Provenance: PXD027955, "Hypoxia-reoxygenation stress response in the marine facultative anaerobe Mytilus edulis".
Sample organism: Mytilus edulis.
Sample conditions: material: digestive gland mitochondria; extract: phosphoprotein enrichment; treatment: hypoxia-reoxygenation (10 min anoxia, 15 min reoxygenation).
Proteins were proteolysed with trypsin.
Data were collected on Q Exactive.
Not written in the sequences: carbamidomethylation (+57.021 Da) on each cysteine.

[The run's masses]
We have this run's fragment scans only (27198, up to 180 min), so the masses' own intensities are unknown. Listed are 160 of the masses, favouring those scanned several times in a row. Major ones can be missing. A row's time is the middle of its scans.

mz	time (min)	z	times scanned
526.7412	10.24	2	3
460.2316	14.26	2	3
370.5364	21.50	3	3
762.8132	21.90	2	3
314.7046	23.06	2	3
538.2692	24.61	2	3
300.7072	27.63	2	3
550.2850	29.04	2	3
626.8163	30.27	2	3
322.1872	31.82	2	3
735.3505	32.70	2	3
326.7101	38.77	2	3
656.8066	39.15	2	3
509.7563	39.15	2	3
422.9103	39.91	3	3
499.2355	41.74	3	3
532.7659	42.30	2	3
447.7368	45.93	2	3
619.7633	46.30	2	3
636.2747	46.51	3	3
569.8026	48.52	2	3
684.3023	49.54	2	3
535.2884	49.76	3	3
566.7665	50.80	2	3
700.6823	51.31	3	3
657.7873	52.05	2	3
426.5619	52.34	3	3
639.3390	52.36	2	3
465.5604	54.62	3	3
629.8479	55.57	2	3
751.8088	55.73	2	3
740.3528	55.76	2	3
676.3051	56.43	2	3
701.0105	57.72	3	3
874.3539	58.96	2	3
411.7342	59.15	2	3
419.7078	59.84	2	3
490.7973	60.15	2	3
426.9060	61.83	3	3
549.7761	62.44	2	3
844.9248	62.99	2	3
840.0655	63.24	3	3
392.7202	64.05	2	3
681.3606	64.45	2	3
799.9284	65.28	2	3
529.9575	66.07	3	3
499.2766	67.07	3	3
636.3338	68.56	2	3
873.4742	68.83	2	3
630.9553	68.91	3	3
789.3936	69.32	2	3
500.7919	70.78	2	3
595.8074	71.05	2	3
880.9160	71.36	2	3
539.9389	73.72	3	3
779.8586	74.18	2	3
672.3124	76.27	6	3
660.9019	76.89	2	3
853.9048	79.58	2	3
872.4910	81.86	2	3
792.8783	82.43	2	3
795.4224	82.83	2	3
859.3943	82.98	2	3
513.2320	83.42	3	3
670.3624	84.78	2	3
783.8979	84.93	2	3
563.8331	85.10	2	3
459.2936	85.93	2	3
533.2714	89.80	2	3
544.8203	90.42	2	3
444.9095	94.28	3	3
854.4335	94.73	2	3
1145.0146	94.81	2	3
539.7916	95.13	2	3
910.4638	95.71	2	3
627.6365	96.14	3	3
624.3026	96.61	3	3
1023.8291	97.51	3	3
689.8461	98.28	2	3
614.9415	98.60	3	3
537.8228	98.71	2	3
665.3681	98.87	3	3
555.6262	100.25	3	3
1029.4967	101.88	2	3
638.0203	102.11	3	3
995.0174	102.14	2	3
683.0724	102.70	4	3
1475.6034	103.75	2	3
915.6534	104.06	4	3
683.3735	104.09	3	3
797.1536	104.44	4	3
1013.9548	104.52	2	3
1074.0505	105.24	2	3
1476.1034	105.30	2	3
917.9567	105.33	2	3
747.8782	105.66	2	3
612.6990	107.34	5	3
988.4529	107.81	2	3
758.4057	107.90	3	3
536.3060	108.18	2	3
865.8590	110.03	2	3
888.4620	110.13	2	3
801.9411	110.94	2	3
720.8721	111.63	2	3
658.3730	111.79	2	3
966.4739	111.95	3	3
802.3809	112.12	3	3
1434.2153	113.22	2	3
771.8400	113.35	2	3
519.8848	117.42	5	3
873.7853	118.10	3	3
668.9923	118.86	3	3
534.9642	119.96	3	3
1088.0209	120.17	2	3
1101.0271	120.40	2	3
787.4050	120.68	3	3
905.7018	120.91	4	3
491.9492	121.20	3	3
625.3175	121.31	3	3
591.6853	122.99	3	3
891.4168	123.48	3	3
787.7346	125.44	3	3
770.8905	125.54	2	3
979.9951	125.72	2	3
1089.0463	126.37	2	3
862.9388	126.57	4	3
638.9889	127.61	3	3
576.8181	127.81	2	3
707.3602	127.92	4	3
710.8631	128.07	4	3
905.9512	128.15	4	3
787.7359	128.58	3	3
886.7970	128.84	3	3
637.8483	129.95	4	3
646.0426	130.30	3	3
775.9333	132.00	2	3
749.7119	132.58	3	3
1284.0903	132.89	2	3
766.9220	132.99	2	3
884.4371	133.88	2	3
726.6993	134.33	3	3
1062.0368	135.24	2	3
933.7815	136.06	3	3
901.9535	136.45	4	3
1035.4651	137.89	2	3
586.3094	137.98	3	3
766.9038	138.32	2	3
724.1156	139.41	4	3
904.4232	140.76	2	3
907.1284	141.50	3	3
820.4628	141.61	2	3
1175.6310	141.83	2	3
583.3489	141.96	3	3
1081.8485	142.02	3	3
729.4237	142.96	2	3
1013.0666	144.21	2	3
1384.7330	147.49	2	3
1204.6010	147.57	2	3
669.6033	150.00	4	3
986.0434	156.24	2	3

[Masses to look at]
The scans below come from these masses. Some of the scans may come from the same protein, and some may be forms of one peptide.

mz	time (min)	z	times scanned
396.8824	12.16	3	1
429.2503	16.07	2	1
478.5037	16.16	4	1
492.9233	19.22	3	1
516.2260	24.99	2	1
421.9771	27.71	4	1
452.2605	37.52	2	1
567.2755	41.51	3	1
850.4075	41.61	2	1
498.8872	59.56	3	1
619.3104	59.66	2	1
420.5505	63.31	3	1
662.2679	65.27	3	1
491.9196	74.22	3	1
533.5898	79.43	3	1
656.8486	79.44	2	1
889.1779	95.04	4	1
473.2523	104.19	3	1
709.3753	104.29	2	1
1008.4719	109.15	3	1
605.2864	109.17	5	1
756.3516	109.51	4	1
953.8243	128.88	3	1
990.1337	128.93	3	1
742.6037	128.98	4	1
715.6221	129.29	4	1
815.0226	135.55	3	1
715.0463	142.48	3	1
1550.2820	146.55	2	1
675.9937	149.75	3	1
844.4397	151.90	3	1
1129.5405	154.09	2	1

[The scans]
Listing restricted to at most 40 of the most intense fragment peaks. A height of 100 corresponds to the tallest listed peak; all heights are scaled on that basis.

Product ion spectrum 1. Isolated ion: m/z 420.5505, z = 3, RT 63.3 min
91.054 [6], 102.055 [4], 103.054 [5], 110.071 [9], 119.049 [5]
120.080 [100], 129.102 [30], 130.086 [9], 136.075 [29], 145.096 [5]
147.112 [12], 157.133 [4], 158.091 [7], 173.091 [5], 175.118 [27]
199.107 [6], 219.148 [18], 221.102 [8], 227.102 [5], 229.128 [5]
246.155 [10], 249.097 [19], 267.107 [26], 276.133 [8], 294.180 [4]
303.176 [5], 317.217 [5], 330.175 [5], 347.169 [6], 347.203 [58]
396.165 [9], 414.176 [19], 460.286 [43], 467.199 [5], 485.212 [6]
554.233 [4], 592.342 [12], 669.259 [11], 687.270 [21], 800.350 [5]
Possible sequences: {"EHFASDIITAR": "99%"}
From: SPTA (MEDL_68691, A0A8S3VJJ1)
Ion assignments:
mz,ion
120.08,imm. F
347.20,y3
460.29,y4
175.12,y1
267.11,b2
687.27,b6
414.18,b3
249.10,b2-H2O
669.26,b6-H2O
246.16,y2
396.17,b3-H2O
110.07,imm. H
158.09,y1-NH3
485.21,b4
173.09,int(TA)
145.10,int(TA-CO)
800.35,b7
229.13,y2-NH3
330.18,y3-NH3
467.20,b4-H2O
102.06,a1
554.23,b5-H2O

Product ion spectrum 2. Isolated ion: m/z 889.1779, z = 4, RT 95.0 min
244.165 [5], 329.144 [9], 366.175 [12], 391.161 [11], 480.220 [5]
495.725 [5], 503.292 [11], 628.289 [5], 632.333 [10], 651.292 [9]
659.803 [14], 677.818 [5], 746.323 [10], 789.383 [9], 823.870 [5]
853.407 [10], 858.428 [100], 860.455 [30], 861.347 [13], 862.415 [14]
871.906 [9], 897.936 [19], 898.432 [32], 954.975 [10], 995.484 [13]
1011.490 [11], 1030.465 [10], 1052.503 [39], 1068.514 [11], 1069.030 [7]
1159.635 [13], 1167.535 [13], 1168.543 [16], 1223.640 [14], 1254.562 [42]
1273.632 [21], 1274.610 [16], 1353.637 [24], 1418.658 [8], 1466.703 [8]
Possible sequences: {"DLHNHEDKVTEVNNLAEQLVSDGHPEENTIR as its M+1 isotope": "60%", "DLHNHEDKVTEVN[+0.9840]NLAEQLVSDGHPEENTIR": "15%"}
Deamidation and a 13C precursor both add about 1 Da.
From: SPTA (MEDL_68691, A0A8S3VJJ1), if the peptide is right
Ion assignments (top candidate):
mz,ion
858.43,y7
1254.56,y11
1052.50,y9
898.43,y16++ 13C
1353.64,y12
1273.63,y23-H2O++
897.94,y16++
1168.54,y10 13C
862.42,y15++
659.80,b11++
1167.54,y10
995.48,y8
861.35,b7
366.18,b3
503.29,y4
1011.49,y18++
1068.51,y19++
632.33,y5
853.41,b23+++
746.32,b6
651.29,b11-NH3++
789.38,y14-NH3++
329.14,int(AEQ)
1466.70,y13
480.22,b4

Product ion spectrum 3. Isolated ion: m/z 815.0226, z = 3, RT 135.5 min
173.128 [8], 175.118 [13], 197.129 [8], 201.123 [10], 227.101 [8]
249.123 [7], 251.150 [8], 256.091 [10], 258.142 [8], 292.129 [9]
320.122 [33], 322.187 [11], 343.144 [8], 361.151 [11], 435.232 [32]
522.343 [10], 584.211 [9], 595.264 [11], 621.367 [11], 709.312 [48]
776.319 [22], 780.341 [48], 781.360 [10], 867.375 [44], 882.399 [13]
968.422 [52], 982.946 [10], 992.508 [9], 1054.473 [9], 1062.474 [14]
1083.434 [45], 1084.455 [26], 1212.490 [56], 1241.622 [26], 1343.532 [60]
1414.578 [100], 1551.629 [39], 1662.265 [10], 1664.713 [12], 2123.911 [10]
Possible sequences: {"DGFCSIVLHAMEDTSANCPYR": "99%"}
From: Uncharacterized protein (MEDL_40731, A0A8S3T1X5)
Ion assignments:
mz,ion
1414.58,y12
1343.53,y11
1212.49,y10
968.42,y8
780.34,y6
709.31,y5
1083.43,y9
867.38,y7
1551.63,y13
320.12,b3
435.23,y3
776.32,y13++
1062.47,y18++
882.40,y15++
175.12,y1
1664.71,y14
361.15,int(CSI)
595.26,y4
322.19,int(LHA)
2123.91,y18
201.12,int(SI)
292.13,a3
343.14,int(CSI-H2O)
173.13,int(SI-CO)
251.15,int(LH)

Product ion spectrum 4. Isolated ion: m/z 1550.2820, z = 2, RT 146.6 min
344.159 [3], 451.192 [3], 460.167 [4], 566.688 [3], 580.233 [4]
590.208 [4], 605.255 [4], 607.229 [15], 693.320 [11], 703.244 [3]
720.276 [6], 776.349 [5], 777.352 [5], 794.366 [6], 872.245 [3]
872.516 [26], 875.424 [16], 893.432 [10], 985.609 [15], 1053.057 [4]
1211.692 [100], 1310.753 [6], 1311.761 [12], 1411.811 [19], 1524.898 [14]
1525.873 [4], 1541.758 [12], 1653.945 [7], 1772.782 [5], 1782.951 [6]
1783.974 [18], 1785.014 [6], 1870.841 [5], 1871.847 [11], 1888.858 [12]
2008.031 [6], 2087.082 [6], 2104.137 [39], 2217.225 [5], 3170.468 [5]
Possible sequences: {"[+42.0106]-AFTNEDYLPSHEELTVPELPLTSSVLR": "90%"}
From: NADH dehydrogenase [ubiquinone] 1 alpha subcomplex subunit 8 (MEDL_1423, A0A8S3PQ71)
Ion assignments:
mz,ion
1211.69,y11
2104.14,y19
872.52,y8
1411.81,y13
985.61,y9
1524.90,y14
1541.76,precursor-NH3++
1888.86,b16
693.32,int(PSHEEL)
1871.85,b16-NH3
1653.95,y15
720.28,b6
1310.75,y12
2087.08,y19-NH3
1782.95,y16
1870.84,b16-H2O
2217.23,y20
1772.78,b15-NH3
460.17,int(TNED)
605.26,b5
580.23,int(PSHEE)
451.19,int(PSHE)
703.24,b6-NH3
344.16,b3-H2O

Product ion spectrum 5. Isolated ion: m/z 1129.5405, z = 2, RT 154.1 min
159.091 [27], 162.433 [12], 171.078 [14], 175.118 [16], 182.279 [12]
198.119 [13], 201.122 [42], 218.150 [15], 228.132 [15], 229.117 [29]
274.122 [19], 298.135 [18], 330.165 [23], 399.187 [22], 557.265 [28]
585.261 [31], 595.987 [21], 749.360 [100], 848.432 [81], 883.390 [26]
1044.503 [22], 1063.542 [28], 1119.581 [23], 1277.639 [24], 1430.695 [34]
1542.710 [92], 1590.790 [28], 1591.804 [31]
Possible sequences: {"DLTSWINSMM[+15.9949]TLVSSDELAK as its M+1 isotope": "35%", "DLTSWINSM[+15.9949]MTLVSSDELAK as its M+1 isotope": "35%", "DLTSWIN[+0.9840]SM[+15.9949]MTLVSSDELAK": "15%"}
From: SPTA (MEDL_68691, A0A8S3VJJ1)
Ion assignments (top candidate):
mz,ion
749.36,y7
848.43,y8
201.12,a2
1591.80,y15-CH4SO 13C
585.26,b5-H2O
229.12,b2
1590.79,y15-CH4SO
159.09,imm. W
330.17,b3
399.19,b4-H2O
218.15,y2
228.13,int(IN)

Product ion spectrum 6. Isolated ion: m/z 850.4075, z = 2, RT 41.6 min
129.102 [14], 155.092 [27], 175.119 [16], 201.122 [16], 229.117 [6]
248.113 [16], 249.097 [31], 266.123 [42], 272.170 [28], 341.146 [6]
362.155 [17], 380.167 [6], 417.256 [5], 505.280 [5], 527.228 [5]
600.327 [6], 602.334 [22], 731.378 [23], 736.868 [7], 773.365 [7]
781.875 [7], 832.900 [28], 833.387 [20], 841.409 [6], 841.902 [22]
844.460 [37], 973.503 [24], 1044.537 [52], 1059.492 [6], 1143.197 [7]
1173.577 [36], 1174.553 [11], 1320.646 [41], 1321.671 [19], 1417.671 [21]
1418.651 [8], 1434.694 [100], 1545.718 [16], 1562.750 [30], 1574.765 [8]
Possible sequences: {"HQNFEAELEANKNR": "99%"}
From: SPTA (MEDL_68691, A0A8S3VJJ1)
Ion assignments:
mz,ion
1434.69,y12
1044.54,y9
266.12,b2
1320.65,y11
844.46,y7
1173.58,y10
249.10,b2-NH3
1562.75,y13
973.50,y8
731.38,y6
841.90,precursor-NH3++
602.33,y5
1417.67,y12-NH3
362.16,b3-H2O
248.11,b2-H2O
1545.72,y13-NH3
175.12,y1
773.37,y13-NH3++
781.88,y13++
380.17,b3
841.41,precursor-H2O++
527.23,b4
417.26,y3

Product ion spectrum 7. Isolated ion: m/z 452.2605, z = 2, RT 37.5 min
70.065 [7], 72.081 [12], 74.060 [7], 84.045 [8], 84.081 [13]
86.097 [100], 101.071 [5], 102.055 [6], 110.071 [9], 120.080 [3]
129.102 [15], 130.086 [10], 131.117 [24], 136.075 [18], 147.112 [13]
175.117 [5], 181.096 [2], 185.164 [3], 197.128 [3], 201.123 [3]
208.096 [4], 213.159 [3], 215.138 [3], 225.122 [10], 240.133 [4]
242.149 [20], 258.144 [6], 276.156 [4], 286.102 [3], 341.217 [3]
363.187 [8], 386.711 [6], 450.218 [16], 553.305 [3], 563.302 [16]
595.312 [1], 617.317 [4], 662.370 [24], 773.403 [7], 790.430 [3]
Possible sequences: {"LQVLSSEK": "99%"}
From: SPTA (MEDL_68691, A0A8S3VJJ1)
Ion assignments:
mz,ion
86.10,imm. L/I
662.37,y6
242.15,b2
450.22,y4
563.30,y5
129.10,y1-H2O
84.08,imm. K-NH3
147.11,y1
72.08,imm. V
130.09,y1-NH3
225.12,b2-NH3
84.05,imm. E-H2O
363.19,y3
773.40,y7-NH3
258.14,y2-H2O
386.71,y7-H2O++
102.06,imm. E
101.07,imm. Q
276.16,y2
790.43,y7
341.22,b3
185.16,int(VL-CO)
213.16,int(VL)
201.12,int(LS)

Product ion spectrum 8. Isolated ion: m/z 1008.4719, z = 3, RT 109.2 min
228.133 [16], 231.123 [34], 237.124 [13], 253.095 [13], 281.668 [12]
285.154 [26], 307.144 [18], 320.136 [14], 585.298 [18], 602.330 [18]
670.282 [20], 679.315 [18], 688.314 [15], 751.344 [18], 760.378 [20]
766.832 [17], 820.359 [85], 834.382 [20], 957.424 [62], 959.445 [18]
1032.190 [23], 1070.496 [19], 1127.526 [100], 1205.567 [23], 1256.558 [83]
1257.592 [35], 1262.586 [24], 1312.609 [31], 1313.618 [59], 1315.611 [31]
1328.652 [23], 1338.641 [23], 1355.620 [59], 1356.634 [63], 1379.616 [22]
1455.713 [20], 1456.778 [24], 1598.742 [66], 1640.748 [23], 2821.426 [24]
Possible sequences: {"KHEAFFSDLDAYGSVVEGLHDQAQACK as its M+1 isotope": "90%"}
From: SPTA (MEDL_68691, A0A8S3VJJ1)
Ion assignments:
mz,ion
1127.53,y10
820.36,y7
1256.56,y11
1598.74,y15
1356.63,y12 13C
957.42,y8
1355.62,y12
1205.57,y22++
834.38,b15++
760.38,b6
1070.50,y9
307.14,y2
688.31,y6-NH3
253.10,int(HD)

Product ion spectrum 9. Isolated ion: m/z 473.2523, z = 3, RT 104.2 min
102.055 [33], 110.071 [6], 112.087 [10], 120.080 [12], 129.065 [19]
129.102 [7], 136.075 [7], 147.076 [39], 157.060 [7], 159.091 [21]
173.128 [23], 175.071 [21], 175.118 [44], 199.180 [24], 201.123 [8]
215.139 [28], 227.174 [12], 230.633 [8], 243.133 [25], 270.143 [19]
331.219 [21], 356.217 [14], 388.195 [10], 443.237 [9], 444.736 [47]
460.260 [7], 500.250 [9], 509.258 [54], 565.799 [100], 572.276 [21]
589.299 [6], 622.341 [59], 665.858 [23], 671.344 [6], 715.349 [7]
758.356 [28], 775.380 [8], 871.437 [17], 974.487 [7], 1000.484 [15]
Possible sequences: {"SSLLELWEERR": "99%"}
From: SPTA (MEDL_68691, A0A8S3VJJ1)
Ion assignments:
mz,ion
565.80,y8++
622.34,y9++
509.26,y7++
444.74,y6++
175.12,y1
147.08,a2
102.06,imm. E
215.14,int(LE-CO)
758.36,y5-NH3
243.13,int(LE)
199.18,int(LL-CO)
665.86,y10++
173.13,int(SL-CO)
175.07,b2
159.09,imm. W
331.22,y2
572.28,y4-NH3
270.14,b3-H2O
871.44,y6-NH3
1000.48,y7-NH3
356.22,int(LLE)
227.17,int(LL)
112.09,imm. R-NH3
388.20,y5++
500.25,y7-H2O++
443.24,y3-NH3
201.12,int(SL)
775.38,y5
230.63,y3++
157.06,b2-H2O
460.26,y3
589.30,y4

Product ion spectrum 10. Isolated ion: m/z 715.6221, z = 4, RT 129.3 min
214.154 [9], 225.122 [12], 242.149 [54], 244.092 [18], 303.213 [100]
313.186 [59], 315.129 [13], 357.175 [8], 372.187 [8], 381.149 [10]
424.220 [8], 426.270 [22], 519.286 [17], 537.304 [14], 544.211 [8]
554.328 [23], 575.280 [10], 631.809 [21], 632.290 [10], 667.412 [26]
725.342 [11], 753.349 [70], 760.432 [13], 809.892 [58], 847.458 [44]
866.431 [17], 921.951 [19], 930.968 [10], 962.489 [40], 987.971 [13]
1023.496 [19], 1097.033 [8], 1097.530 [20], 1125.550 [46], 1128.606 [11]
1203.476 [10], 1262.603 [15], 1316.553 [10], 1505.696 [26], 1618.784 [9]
Possible sequences: {"IQALQLFADQLIGGEHYDSGAITDKR": "99%"}
From: SPTA (MEDL_68691, A0A8S3VJJ1)
Ion assignments:
mz,ion
303.21,y2
753.35,y14++
313.19,b3
809.89,y15++
242.15,b2
1125.55,y10
847.46,y8
962.49,y9
667.41,b6
1505.70,y14
554.33,b5
426.27,b4
631.81,y11++
1097.53,y20++ 13C
921.95,y17-NH3++
1023.50,y19++
244.09,int(DQ)
519.29,y4
866.43,y16++
1262.60,y11
537.30,b5-NH3
987.97,y18++
315.13,int(ADQ)
760.43,y7
225.12,b2-NH3
1128.61,b10
381.15,int(GGEH)
1618.78,y15
214.15,a2
1097.03,y20++
357.18,int(DQL)

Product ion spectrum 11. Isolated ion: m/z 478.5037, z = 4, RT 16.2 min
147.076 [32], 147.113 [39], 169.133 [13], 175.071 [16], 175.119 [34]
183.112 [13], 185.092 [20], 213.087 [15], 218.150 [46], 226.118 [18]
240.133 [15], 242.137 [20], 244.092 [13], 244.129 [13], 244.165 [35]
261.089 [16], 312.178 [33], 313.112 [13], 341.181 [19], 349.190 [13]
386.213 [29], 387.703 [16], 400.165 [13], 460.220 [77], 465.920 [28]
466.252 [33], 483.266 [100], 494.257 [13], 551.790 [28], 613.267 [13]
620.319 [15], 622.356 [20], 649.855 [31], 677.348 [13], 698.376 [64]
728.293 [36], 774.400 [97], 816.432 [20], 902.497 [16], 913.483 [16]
Possible sequences: {"SSPDKPPVAEKPGHPPNR as its M+1 isotope": "99%"}
From: ARHGAP44 (MEDL_34621, A0A8S3SK59)
Ion assignments:
mz,ion
483.27,y4
774.40,y7
698.38,y13++
175.12,y1
466.25,y13+++ 13C
147.08,a2
649.86,y12++
386.21,y3
465.92,y13+++
551.79,y10++
185.09,int(SP)
242.14,y4++
622.36,int(PPVAEK)
341.18,int(PDK)
902.50,y8
387.70,y7++
175.07,b2
213.09,int(PD)
620.32,y5
677.35,y6
494.26,int(PPVAE)
244.13,a3

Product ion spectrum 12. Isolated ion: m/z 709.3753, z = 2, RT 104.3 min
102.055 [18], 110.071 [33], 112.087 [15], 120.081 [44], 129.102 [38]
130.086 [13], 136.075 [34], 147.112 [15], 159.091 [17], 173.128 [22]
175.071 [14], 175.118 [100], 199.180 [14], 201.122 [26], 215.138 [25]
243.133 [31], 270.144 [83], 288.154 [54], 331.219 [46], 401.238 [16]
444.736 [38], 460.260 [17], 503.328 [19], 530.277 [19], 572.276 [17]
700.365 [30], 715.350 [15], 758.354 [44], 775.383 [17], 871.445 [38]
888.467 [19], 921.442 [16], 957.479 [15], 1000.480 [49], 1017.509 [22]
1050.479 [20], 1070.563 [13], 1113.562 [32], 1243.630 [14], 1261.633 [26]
Same neutral mass as scan 9, in a different charge state and at about the same time. Shared peaks include scan 9's b2, y1, y2, y3, y5 and y6++.
Possible sequences: {"SSLLELWEERR": "99%"}
From: SPTA (MEDL_68691, A0A8S3VJJ1)
Ion assignments:
mz,ion
175.12,y1
270.14,b3-H2O
288.15,b3
1000.48,y7-NH3
331.22,y2
758.35,y5-NH3
444.74,y6++
871.45,y6-NH3
1113.56,y8-NH3
243.13,int(LE)
700.37,precursor-H2O++
201.12,int(SL)
215.14,int(LE-CO)
173.13,int(SL-CO)
1017.51,y7
530.28,b5
888.47,y6
102.06,imm. E
775.38,y5
460.26,y3
572.28,y4-NH3
159.09,imm. W
401.24,b4
112.09,imm. R-NH3
1243.63,b10
175.07,b2

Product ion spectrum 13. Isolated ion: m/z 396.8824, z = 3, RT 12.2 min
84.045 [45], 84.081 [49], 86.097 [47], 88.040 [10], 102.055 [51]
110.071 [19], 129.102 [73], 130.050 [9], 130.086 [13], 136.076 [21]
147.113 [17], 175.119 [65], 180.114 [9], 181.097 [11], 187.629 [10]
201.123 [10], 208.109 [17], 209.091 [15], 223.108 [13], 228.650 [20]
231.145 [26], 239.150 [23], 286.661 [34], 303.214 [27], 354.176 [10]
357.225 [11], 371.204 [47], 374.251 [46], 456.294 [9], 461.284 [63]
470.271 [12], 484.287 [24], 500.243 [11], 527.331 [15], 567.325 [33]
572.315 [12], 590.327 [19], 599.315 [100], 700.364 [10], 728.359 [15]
Possible sequences: {"VRDLDESAKR": "99%"}
From: SPTA (MEDL_68691, A0A8S3VJJ1)
Ion assignments:
mz,ion
599.32,b5
175.12,y1
461.28,y4
102.06,imm. E
84.08,imm. K-NH3
371.20,b3
86.10,imm. L/I
374.25,y3
84.05,imm. E-H2O
286.66,y5-H2O++
303.21,y2
231.15,y4++
484.29,b4
239.15,b2-NH3
590.33,y5
728.36,b6
572.32,y5-H2O
500.24,int(RDLD)
357.23,y3-NH3
88.04,imm. D
187.63,y3++
700.36,a6
354.18,b3-NH3
456.29,a4

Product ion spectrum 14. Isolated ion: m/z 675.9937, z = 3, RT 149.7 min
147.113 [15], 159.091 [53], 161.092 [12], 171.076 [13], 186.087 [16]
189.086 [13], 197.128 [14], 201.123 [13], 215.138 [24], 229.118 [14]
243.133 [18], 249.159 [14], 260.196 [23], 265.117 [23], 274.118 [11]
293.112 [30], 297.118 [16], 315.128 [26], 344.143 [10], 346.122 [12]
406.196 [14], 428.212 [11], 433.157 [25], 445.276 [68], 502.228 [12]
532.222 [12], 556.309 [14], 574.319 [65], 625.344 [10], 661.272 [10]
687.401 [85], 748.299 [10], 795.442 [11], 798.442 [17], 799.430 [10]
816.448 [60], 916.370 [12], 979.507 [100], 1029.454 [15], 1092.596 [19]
Possible sequences: {"STEDVESWLYEIEGQLK": "99%"}
From: SPTA (MEDL_68691, A0A8S3VJJ1)
Ion assignments:
mz,ion
979.51,y8
687.40,y6
445.28,y4
574.32,y5
816.45,y7
159.09,imm. W
293.11,int(YE)
315.13,int(EGQ)
433.16,b4
215.14,int(EI-CO)
260.20,y2
265.12,int(YE-CO)
1092.60,y9
243.13,int(EI)
798.44,y7-H2O
186.09,int(GQ)
297.12,int(EGQ-H2O)
147.11,y1
1029.45,b9-H2O
229.12,int(VE)
556.31,y5-H2O
406.20,int(LYE)
171.08,b2-H2O
189.09,b2
201.12,int(VE-CO)
916.37,b8-H2O
532.22,b5
346.12,int(TED)
502.23,int(VESW)
161.09,a2
428.21,int(IEGQ)
274.12,int(SW)
661.27,b6
748.30,b7
344.14,int(EDV)
799.43,y7-NH3

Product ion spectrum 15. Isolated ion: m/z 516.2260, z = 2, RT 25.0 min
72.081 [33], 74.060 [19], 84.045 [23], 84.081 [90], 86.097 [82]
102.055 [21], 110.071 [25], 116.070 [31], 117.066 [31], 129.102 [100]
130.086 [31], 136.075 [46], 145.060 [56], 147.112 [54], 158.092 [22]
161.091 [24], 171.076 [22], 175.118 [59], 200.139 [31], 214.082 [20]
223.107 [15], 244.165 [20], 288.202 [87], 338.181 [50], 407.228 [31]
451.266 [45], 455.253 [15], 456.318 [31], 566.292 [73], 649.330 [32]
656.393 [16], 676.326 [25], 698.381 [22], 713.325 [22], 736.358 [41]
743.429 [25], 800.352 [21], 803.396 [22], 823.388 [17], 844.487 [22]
Possible sequences: {"SGSSM[+15.9949]DIYR": "99%"}
From: NADH dehydrogenase [ubiquinone] 1 alpha subcomplex subunit 8 (MEDL_1423, A0A8S3PQ71)
Ion assignments:
mz,ion
86.10,imm. L/I
566.29,y4
175.12,y1
145.06,b2
338.18,y2
136.08,imm. Y
451.27,y3
736.36,y6-CH4SO
649.33,y5-CH4SO
117.07,a2
158.09,y1-NH3
713.33,y5
800.35,y6
214.08,b3-H2O
823.39,y7-CH4SO

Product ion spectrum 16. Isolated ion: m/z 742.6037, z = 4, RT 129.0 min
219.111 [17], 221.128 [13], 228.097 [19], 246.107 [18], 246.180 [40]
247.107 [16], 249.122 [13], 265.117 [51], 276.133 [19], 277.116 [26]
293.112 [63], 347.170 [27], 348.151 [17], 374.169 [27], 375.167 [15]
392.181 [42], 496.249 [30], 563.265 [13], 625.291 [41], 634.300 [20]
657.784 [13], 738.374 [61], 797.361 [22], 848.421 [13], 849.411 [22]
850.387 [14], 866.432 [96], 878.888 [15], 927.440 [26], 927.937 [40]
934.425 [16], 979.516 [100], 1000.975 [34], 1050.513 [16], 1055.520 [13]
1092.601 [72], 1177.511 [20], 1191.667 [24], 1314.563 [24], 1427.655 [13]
Possible sequences: {"SGTFQAFEVFGQQLLHNEHYASDDVK": "90%"}
From: SPTA (MEDL_68691, A0A8S3VJJ1)
Ion assignments:
mz,ion
927.94,y16++ 13C
246.18,y2
1000.98,y17++
347.17,int(FQA)
927.44,y16++
1314.56,y11
797.36,y7
1177.51,y10
634.30,y6
228.10,b3-H2O
246.11,b3
934.43,y8
1050.51,y18++
375.17,b4-H2O
1427.66,b13
657.78,y11++
563.27,y5

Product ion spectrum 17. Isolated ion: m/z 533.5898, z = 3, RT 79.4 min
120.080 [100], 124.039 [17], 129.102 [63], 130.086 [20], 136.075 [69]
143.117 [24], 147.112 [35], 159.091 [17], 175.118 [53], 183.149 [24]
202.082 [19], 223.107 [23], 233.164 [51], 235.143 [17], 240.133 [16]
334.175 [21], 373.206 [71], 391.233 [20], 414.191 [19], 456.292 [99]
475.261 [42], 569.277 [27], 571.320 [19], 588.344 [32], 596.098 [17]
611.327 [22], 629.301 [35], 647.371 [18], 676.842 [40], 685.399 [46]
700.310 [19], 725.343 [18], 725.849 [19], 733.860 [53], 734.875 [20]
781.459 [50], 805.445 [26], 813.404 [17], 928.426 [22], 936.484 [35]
Possible sequences: {"MNMERPPIGYFSR as its M+1 isotope": "98%"}
From: NADH dehydrogenase [ubiquinone] 1 alpha subcomplex subunit 8 (MEDL_1423, A0A8S3PQ71)
Ion assignments:
mz,ion
120.08,imm. F
136.08,imm. Y
733.86,y12++
175.12,y1
676.84,y11++
936.48,y8
629.30,y5
611.33,y10++
334.18,int(IGY)
725.85,y12-NH3++ 13C
725.34,y12-NH3++

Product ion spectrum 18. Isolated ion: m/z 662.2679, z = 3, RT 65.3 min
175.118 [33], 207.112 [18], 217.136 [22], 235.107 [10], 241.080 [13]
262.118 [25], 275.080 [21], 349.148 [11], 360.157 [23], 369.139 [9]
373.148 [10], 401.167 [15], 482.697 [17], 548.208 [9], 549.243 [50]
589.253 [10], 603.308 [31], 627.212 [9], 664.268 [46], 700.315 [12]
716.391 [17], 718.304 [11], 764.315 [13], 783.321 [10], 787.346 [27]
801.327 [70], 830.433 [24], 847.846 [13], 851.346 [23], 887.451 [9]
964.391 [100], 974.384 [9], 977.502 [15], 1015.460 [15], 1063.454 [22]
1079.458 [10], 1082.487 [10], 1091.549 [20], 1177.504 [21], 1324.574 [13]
Possible sequences: {"NCQEEFNVYHDCVDR": "99%"}
From: NADH dehydrogenase [ubiquinone] 1 alpha subcomplex subunit 8 (MEDL_1423, A0A8S3PQ71)
Ion assignments:
mz,ion
964.39,y7
801.33,y6
549.24,y4
664.27,y5
175.12,y1
262.12,int(FN)
1063.45,y8
1177.50,y9
275.08,b2
482.70,y7++
401.17,y6++
1324.57,y10
718.30,y11-H2O++
783.32,y6-H2O
589.25,y9++

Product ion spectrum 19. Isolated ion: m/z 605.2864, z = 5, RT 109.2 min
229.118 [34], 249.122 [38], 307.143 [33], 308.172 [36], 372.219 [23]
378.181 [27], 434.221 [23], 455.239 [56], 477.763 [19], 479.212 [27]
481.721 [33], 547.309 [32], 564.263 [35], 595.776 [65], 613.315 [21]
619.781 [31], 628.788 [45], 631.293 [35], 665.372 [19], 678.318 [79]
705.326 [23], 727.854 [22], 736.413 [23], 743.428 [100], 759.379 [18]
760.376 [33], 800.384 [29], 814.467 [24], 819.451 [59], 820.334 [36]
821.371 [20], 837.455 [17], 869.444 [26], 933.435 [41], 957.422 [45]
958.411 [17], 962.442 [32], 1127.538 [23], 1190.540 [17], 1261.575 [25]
Possible sequences: {"KHEAFFSDLDAYGSVVEGLHDQAQACK": "99%"}
From: SPTA (MEDL_68691, A0A8S3VJJ1)
Ion assignments:
mz,ion
678.32,y12++
595.78,b10++
957.42,y8
628.79,y11++
308.17,int(GLH)
564.26,y10++
631.29,b11++
229.12,int(DL)
481.72,b8++
760.38,b6
307.14,y2
962.44,b8
619.78,y11-H2O++
479.21,y8++
378.18,y3
1261.58,b11
705.33,y6
1127.54,y10
727.85,y13++
613.32,b5
1190.54,b10

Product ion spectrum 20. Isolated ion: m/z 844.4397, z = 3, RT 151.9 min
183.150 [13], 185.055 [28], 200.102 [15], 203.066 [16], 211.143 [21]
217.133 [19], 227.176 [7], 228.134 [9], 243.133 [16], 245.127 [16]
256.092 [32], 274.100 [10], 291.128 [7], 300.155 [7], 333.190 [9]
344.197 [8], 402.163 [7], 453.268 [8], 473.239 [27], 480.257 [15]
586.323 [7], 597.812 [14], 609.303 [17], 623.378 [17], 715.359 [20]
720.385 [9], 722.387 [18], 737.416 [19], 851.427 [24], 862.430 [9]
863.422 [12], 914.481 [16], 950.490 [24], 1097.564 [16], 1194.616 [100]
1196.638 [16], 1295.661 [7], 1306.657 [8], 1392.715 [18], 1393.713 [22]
Possible sequences: {"DSAQPLLEGLNPTPFVEIEFWK as its M+1 isotope": "95%"}
From: DNAH (MEDL_20936, A0A8S3REP1)
Ion assignments:
mz,ion
1194.62,y9
256.09,b3-H2O
185.06,b2-H2O
473.24,int(PFVE)
851.43,y6
950.49,y7
1393.71,y11 13C
211.14,int(PL)
715.36,int(PFVEIE)
217.13,int(PF-CO)
1392.72,y11
722.39,y5
623.38,int(PLLEGL)
609.30,y4
1097.56,y8
203.07,b2
245.13,int(PF)
243.13,int(LE)
200.10,int(AQ)
480.26,y3
597.81,y9++
183.15,int(PL-CO)
274.10,b3
228.13,int(LN)
333.19,y2
453.27,int(PLLE)
344.20,int(PFV)
586.32,int(PFVEI)
402.16,b4
1295.66,y10
300.16,int(LEG)
227.18,int(LL)

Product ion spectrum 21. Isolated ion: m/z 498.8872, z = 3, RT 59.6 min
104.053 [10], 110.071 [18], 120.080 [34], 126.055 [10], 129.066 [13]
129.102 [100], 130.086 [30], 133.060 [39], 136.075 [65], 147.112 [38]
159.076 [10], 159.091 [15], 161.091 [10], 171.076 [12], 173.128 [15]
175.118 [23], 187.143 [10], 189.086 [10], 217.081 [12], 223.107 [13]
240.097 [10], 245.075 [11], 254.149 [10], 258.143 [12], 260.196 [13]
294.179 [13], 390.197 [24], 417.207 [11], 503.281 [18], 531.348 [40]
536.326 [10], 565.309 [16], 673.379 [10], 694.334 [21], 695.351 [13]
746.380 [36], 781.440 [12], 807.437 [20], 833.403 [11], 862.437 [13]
Possible sequences: {"DCDETKGWINEK": "90%"}
From: SPTA (MEDL_68691, A0A8S3VJJ1)
Ion assignments:
mz,ion
129.10,y1-H2O
147.11,y1
746.38,y6
130.09,y1-NH3
390.20,y3
503.28,y4
159.09,imm. W
258.14,y2-H2O

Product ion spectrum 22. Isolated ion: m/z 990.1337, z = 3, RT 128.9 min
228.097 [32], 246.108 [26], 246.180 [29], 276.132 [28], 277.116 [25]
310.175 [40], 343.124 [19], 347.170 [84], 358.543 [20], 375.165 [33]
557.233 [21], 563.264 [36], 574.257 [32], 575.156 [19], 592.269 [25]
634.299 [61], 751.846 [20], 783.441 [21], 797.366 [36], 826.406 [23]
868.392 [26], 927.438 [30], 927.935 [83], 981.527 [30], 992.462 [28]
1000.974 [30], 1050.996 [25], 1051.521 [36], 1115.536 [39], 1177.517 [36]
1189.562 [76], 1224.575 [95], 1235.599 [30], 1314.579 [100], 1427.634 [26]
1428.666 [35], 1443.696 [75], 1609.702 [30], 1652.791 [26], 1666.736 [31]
Possible sequences: {"SGTFQAFEVFGQQ[+0.9840]LLHNEHYASDDVK": "35%", "SGTFQAFEVFGQ[+0.9840]QLLHNEHYASDDVK": "35%", "SGTFQAFEVFGQQLLHNEHYASDDVK as its M+1 isotope": "15%"}
From: SPTA (MEDL_68691, A0A8S3VJJ1)
Ion assignments (top candidate):
mz,ion
1314.58,y11
1224.58,y21++
347.17,int(FQA)
927.94,y16++
634.30,y6
1115.54,y19++
1177.52,y10
797.37,y7
563.26,y5
1428.67,b13
375.17,b4-H2O
228.10,b3-H2O
574.26,b6-H2O
246.18,y2
276.13,int(FQ)
992.46,y17-H2O++
246.11,b3
1427.63,y12
868.39,b8
277.12,int(FE)
1051.00,y18++
592.27,b6

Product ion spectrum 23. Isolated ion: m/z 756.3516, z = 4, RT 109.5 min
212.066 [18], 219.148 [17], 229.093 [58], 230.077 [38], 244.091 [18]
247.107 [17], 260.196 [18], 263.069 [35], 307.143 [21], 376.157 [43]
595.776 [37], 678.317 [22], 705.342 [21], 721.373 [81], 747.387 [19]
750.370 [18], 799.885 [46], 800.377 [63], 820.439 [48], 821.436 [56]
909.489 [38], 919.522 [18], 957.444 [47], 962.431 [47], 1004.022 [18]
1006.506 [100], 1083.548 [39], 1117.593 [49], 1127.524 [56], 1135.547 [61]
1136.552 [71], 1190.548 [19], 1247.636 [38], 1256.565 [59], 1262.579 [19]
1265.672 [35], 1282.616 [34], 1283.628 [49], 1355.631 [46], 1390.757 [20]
Same neutral mass as scan 19, at another charge and at about the same time. The peaks in common include scan 19's b8, b10, b10++, y2, y6, y10 and y12++.
Possible sequences: {"KHEAFFSDLDAYGSVVEGLHDQAQACK": "90%"}
From: SPTA (MEDL_68691, A0A8S3VJJ1)
Ion assignments:
mz,ion
1256.57,y11
1127.52,y10
962.43,b8
1355.63,y12
799.89,y15++
595.78,b10++
678.32,y12++
307.14,y2
705.34,y6
1190.55,b10

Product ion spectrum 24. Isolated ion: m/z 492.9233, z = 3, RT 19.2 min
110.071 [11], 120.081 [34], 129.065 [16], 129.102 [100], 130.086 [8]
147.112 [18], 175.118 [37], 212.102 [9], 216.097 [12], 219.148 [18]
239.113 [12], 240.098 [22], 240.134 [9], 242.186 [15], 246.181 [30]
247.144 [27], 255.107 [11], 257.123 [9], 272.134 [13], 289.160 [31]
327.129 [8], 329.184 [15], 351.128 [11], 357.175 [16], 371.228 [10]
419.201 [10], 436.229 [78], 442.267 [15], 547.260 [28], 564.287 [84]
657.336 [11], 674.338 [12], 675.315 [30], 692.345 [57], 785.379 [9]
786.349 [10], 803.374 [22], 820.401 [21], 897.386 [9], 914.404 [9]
Possible sequences: {"LKEASQQQQFNR": "99%"}
From: SPTA (MEDL_68691, A0A8S3VJJ1)
Ion assignments:
mz,ion
564.29,y4
436.23,y3
692.35,y5
175.12,y1
120.08,imm. F
289.16,y2
675.32,y5-NH3
547.26,y4-NH3
803.37,y6-NH3
820.40,y6
442.27,b4
329.18,b6++
242.19,b2
272.13,y2-NH3
216.10,int(SQ)
419.20,y3-NH3
371.23,b3
257.12,int(QQ)

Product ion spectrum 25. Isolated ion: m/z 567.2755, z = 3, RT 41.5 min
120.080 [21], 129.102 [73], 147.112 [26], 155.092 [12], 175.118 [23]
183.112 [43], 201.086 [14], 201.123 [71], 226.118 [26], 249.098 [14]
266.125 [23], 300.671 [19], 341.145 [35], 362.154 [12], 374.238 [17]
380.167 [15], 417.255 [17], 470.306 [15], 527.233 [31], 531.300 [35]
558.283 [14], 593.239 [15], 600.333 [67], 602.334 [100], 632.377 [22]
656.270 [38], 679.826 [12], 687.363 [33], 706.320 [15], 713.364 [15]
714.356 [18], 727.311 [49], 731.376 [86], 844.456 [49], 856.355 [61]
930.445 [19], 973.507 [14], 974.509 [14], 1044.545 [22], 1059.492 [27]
The same neutral mass as scan 6, at another charge and at about the same time. Shared peaks include scan 6's b4, y1, y3, y5, y6, y7, y8 and y9.
Possible sequences: {"HQNFEAELEANKNR": "99%"}
From: SPTA (MEDL_68691, A0A8S3VJJ1)
Ion assignments:
mz,ion
602.33,y5
731.38,y6
856.36,b7
727.31,b6
844.46,y7
656.27,b5
531.30,y4
527.23,b4
266.13,b2
175.12,y1
1044.55,y9
120.08,imm. F
714.36,y6-NH3
417.26,y3
706.32,b12++
380.17,b3
713.36,y6-H2O
249.10,b2-NH3
974.51,y8 13C
201.09,int(EA)
973.51,y8
362.15,b3-H2O
Further peaks fit a co-eluting peptide: EVLGNKENESPENIK, charge 3, m/z 567.29; its peaks: y1 147.11, y3 374.24, y5 600.33, y6 687.36, y8 930.45, y9 1059.49

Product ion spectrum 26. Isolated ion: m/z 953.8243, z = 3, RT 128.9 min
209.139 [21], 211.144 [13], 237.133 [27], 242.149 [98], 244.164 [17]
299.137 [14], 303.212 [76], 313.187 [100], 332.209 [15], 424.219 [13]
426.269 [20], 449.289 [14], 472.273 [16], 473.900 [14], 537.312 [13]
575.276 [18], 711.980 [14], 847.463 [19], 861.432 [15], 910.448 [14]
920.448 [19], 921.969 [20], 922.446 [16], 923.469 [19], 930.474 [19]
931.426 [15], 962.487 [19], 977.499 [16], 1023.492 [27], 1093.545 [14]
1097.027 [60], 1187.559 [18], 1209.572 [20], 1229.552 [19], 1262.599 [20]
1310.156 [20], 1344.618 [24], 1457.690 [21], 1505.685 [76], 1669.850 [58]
The same neutral mass as scan 10, in a different charge state and at about the same time. The peaks in common include scan 10's b4, y2, y8, y9, y11, y14, y19++ and y20++.
Possible sequences: {"IQALQLFADQLIGGEHYDSGAITDKR": "90%"}
From: SPTA (MEDL_68691, A0A8S3VJJ1)
Ion assignments:
mz,ion
313.19,b3
242.15,b2
303.21,y2
1505.69,y14
1097.03,y20++
1023.49,y19++
426.27,b4
1262.60,y11
847.46,y8
962.49,y9

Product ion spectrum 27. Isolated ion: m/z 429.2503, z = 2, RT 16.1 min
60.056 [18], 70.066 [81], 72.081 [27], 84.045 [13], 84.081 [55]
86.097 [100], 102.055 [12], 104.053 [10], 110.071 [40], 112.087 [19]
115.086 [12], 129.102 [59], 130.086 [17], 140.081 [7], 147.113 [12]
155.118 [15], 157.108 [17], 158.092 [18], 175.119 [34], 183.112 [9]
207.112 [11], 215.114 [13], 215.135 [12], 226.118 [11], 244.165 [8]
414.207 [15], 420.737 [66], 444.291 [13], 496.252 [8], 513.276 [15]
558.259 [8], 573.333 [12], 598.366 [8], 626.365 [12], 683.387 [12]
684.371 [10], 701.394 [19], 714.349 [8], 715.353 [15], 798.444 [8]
Possible sequences: {"RQEVLGR": "99%"}
From: SPTA (MEDL_68691, A0A8S3VJJ1)
Ion assignments:
mz,ion
86.10,imm. L/I
420.74,precursor-NH3++
175.12,y1
72.08,imm. V
701.39,y6
112.09,imm. R-NH3
158.09,y1-NH3
157.11,y1-H2O
414.21,b3
513.28,b4
215.11,y2-NH3
444.29,y4
84.05,imm. E-H2O
626.37,b5
102.06,imm. E
683.39,b6
573.33,y5
684.37,y6-NH3
598.37,a5
496.25,b4-NH3

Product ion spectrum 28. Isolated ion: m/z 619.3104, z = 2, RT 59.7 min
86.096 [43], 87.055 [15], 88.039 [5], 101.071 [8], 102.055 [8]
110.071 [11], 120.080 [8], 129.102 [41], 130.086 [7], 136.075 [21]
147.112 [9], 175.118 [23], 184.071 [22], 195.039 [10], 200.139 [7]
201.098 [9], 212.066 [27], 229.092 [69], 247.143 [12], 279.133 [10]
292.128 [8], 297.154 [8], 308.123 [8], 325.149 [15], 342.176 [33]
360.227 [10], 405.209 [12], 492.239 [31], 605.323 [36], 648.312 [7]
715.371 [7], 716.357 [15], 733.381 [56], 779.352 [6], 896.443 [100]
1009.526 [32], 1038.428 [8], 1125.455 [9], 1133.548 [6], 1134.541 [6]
Possible sequences: {"NNLYQLSTER": "99%"}
From: SPTA (MEDL_68691, A0A8S3VJJ1)
Ion assignments:
mz,ion
896.44,y7
229.09,b2
733.38,y6
86.10,imm. L/I
605.32,y5
342.18,b3
1009.53,y8
492.24,y4
212.07,b2-NH3
175.12,y1
136.08,imm. Y
87.06,a1
716.36,y6-NH3
325.15,b3-NH3
405.21,y3
201.10,a2
292.13,int(YQ)
101.07,imm. Q
102.06,imm. E
715.37,y6-H2O

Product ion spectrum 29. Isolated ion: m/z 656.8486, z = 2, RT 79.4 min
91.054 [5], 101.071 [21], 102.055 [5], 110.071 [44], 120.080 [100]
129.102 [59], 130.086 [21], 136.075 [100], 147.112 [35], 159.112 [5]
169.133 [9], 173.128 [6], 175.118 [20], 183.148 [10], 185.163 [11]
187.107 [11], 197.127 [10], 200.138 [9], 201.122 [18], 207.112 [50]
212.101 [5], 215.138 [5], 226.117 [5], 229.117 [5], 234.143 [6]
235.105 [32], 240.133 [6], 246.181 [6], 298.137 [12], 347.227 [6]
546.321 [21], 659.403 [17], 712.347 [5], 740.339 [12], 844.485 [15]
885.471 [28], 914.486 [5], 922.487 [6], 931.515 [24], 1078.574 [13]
Possible sequences: {"YAFSNALAQTVK": "99%"}
From: RMND1 (MEDL_59039, A0A8S3UWY1)
Ion assignments:
mz,ion
136.08,imm. Y
120.08,imm. F
129.10,y1-H2O
207.11,a2
147.11,y1
235.11,b2
931.52,y9
546.32,y5
101.07,imm. Q
130.09,y1-NH3
201.12,int(TV)
659.40,y6
844.49,y8
1078.57,y10
347.23,y3
246.18,y2
173.13,int(TV-CO)
914.49,y9-NH3

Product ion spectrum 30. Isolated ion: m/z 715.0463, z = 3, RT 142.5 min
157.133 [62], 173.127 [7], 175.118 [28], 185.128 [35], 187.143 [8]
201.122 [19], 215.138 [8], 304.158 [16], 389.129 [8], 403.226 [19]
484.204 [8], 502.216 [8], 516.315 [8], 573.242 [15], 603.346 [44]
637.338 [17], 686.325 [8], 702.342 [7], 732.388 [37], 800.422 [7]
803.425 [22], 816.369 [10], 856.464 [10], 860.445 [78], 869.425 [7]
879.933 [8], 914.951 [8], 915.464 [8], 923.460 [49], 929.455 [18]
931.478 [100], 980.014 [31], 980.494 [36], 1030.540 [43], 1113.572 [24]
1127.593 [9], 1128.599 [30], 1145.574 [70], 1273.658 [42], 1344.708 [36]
Possible sequences: {"AIISADDLAKDVAGAESLVER": "99%"}
From: SPTA (MEDL_68691, A0A8S3VJJ1)
Ion assignments:
mz,ion
931.48,y9
860.45,y8
1145.57,y11
157.13,a2
923.46,y18++
603.35,y5
1030.54,y10
1273.66,y12
732.39,y6
1344.71,y13
185.13,b2
980.01,y19++
175.12,y1
1113.57,b11
803.43,y7
201.12,int(IS)
403.23,y3
637.34,y12++
304.16,y2
516.32,y4
389.13,int(SADD)
686.33,b7
914.95,y18-NH3++
879.93,y17++
173.13,int(IS-CO)

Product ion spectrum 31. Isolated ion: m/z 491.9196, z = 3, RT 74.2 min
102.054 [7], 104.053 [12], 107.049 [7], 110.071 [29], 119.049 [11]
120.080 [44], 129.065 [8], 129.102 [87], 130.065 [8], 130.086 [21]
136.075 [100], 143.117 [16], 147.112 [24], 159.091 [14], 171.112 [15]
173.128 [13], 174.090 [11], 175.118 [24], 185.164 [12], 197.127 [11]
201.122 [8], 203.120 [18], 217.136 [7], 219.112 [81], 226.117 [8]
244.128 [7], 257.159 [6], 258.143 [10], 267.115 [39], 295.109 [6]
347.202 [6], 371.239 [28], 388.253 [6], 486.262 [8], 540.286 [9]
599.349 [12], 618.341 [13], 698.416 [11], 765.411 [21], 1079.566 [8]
Possible sequences: {"QINEQWNTLTAR": "55%"}
From: SPTA (MEDL_68691, A0A8S3VJJ1), if the peptide is right
Ion assignments:
mz,ion
175.12,y1
159.09,imm. W
486.26,y8-H2O++
102.05,imm. E
347.20,y3

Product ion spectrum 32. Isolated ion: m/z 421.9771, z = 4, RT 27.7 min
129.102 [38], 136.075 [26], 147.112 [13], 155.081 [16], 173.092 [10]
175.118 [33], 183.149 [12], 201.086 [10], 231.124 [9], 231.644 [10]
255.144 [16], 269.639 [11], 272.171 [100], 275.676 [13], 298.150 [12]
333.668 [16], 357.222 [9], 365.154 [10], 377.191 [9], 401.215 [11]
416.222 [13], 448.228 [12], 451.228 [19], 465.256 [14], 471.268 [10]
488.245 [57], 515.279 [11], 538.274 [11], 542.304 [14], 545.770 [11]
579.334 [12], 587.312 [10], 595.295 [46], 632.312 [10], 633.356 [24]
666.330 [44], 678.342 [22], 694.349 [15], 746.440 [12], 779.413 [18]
Possible sequences: {"KHQALQAELAGHEPR": "99%"}
From: SPTA (MEDL_68691, A0A8S3VJJ1)
Ion assignments:
mz,ion
272.17,y2
595.30,y5
666.33,y6
175.12,y1
779.41,y7
255.14,y2-NH3
333.67,y6++
465.26,b4
298.15,y5++
448.23,b4-NH3
269.64,y4++
401.22,y3
538.27,y4
545.77,y10-NH3++
201.09,int(AE)
173.09,int(AE-CO)
377.19,b3-NH3

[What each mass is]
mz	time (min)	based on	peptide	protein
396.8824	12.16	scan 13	VRDLDESAKR	SPTA (A0A8S3VJJ1)
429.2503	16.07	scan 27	RQEVLGR	SPTA (A0A8S3VJJ1)
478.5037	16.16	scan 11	SSPDKPPVAEKPGHPPNR as its M+1 isotope	ARHGAP44 (A0A8S3SK59)
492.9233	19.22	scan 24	LKEASQQQQFNR	SPTA (A0A8S3VJJ1)
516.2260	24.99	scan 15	SGSSM[+15.9949]DIYR	NADH dehydrogenase [ubiquinone] 1 alpha subcomplex subunit 8 (A0A8S3PQ71)
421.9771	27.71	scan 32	KHQALQAELAGHEPR	SPTA (A0A8S3VJJ1)
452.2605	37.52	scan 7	LQVLSSEK	SPTA (A0A8S3VJJ1)
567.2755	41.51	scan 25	HQNFEAELEANKNR	SPTA (A0A8S3VJJ1)
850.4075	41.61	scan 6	HQNFEAELEANKNR	SPTA (A0A8S3VJJ1)
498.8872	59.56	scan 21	DCDETKGWINEK	SPTA (A0A8S3VJJ1)
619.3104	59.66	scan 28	NNLYQLSTER	SPTA (A0A8S3VJJ1)
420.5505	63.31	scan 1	EHFASDIITAR	SPTA (A0A8S3VJJ1)
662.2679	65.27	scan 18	NCQEEFNVYHDCVDR	NADH dehydrogenase [ubiquinone] 1 alpha subcomplex subunit 8 (A0A8S3PQ71)
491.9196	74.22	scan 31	QINEQWNTLTAR (uncertain)	SPTA (A0A8S3VJJ1), if the peptide is right
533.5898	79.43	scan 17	MNMERPPIGYFSR as its M+1 isotope	NADH dehydrogenase [ubiquinone] 1 alpha subcomplex subunit 8 (A0A8S3PQ71)
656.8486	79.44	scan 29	YAFSNALAQTVK	RMND1 (A0A8S3UWY1)
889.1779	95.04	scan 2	DLHNHEDKVTEVNNLAEQLVSDGHPEENTIR as its M+1 isotope (uncertain)	SPTA (A0A8S3VJJ1), if the peptide is right
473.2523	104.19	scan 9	SSLLELWEERR	SPTA (A0A8S3VJJ1)
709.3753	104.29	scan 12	SSLLELWEERR	SPTA (A0A8S3VJJ1)
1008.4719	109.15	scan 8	KHEAFFSDLDAYGSVVEGLHDQAQACK as its M+1 isotope	SPTA (A0A8S3VJJ1)
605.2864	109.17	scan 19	KHEAFFSDLDAYGSVVEGLHDQAQACK	SPTA (A0A8S3VJJ1)
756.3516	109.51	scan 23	KHEAFFSDLDAYGSVVEGLHDQAQACK	SPTA (A0A8S3VJJ1)
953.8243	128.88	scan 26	IQALQLFADQLIGGEHYDSGAITDKR	SPTA (A0A8S3VJJ1)
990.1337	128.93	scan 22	SGTFQAFEVFGQQ[+0.9840]LLHNEHYASDDVK (modification uncertain)	SPTA (A0A8S3VJJ1)
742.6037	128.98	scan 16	SGTFQAFEVFGQQLLHNEHYASDDVK	SPTA (A0A8S3VJJ1)
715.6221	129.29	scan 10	IQALQLFADQLIGGEHYDSGAITDKR	SPTA (A0A8S3VJJ1)
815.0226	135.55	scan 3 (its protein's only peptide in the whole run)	DGFCSIVLHAMEDTSANCPYR	Uncharacterized protein (A0A8S3T1X5) (rests on one peptide)
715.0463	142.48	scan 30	AIISADDLAKDVAGAESLVER	SPTA (A0A8S3VJJ1)
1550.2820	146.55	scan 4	[+42.0106]-AFTNEDYLPSHEELTVPELPLTSSVLR	NADH dehydrogenase [ubiquinone] 1 alpha subcomplex subunit 8 (A0A8S3PQ71)
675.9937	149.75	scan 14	STEDVESWLYEIEGQLK	SPTA (A0A8S3VJJ1)
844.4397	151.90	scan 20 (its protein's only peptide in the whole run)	DSAQPLLEGLNPTPFVEIEFWK as its M+1 isotope	DNAH (A0A8S3REP1) (rests on one peptide)
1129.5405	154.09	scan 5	DLTSWINSMM[+15.9949]TLVSSDELAK as its M+1 isotope (modification uncertain)	SPTA (A0A8S3VJJ1)

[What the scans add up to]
- Scans 1, 5, 6, 7, 8, 9, 10, 12, 13, 14, 16, 19, 21, 22, 23, 24, 25, 26, 27, 28, 30 and 32: 16 peptides of SPTA (MEDL_68691, A0A8S3VJJ1). These scans cover residues 53-59, 147-157, 416-436, 476-494, 590-599, 615-626, 648-661, 708-736, 859-873, 965-991, 1267-1276, 1313-1332, 1355-1380 and 1404-1429 of its 1787 residues. Scans 2 and 31 may belong here too.
- Scans 4, 15, 17 and 18: 4 peptides of NADH dehydrogenase [ubiquinone] 1 alpha subcomplex subunit 8 (MEDL_1423, A0A8S3PQ71). These scans cover residues 2-28, 79-102 and 118-130 of its 175 residues.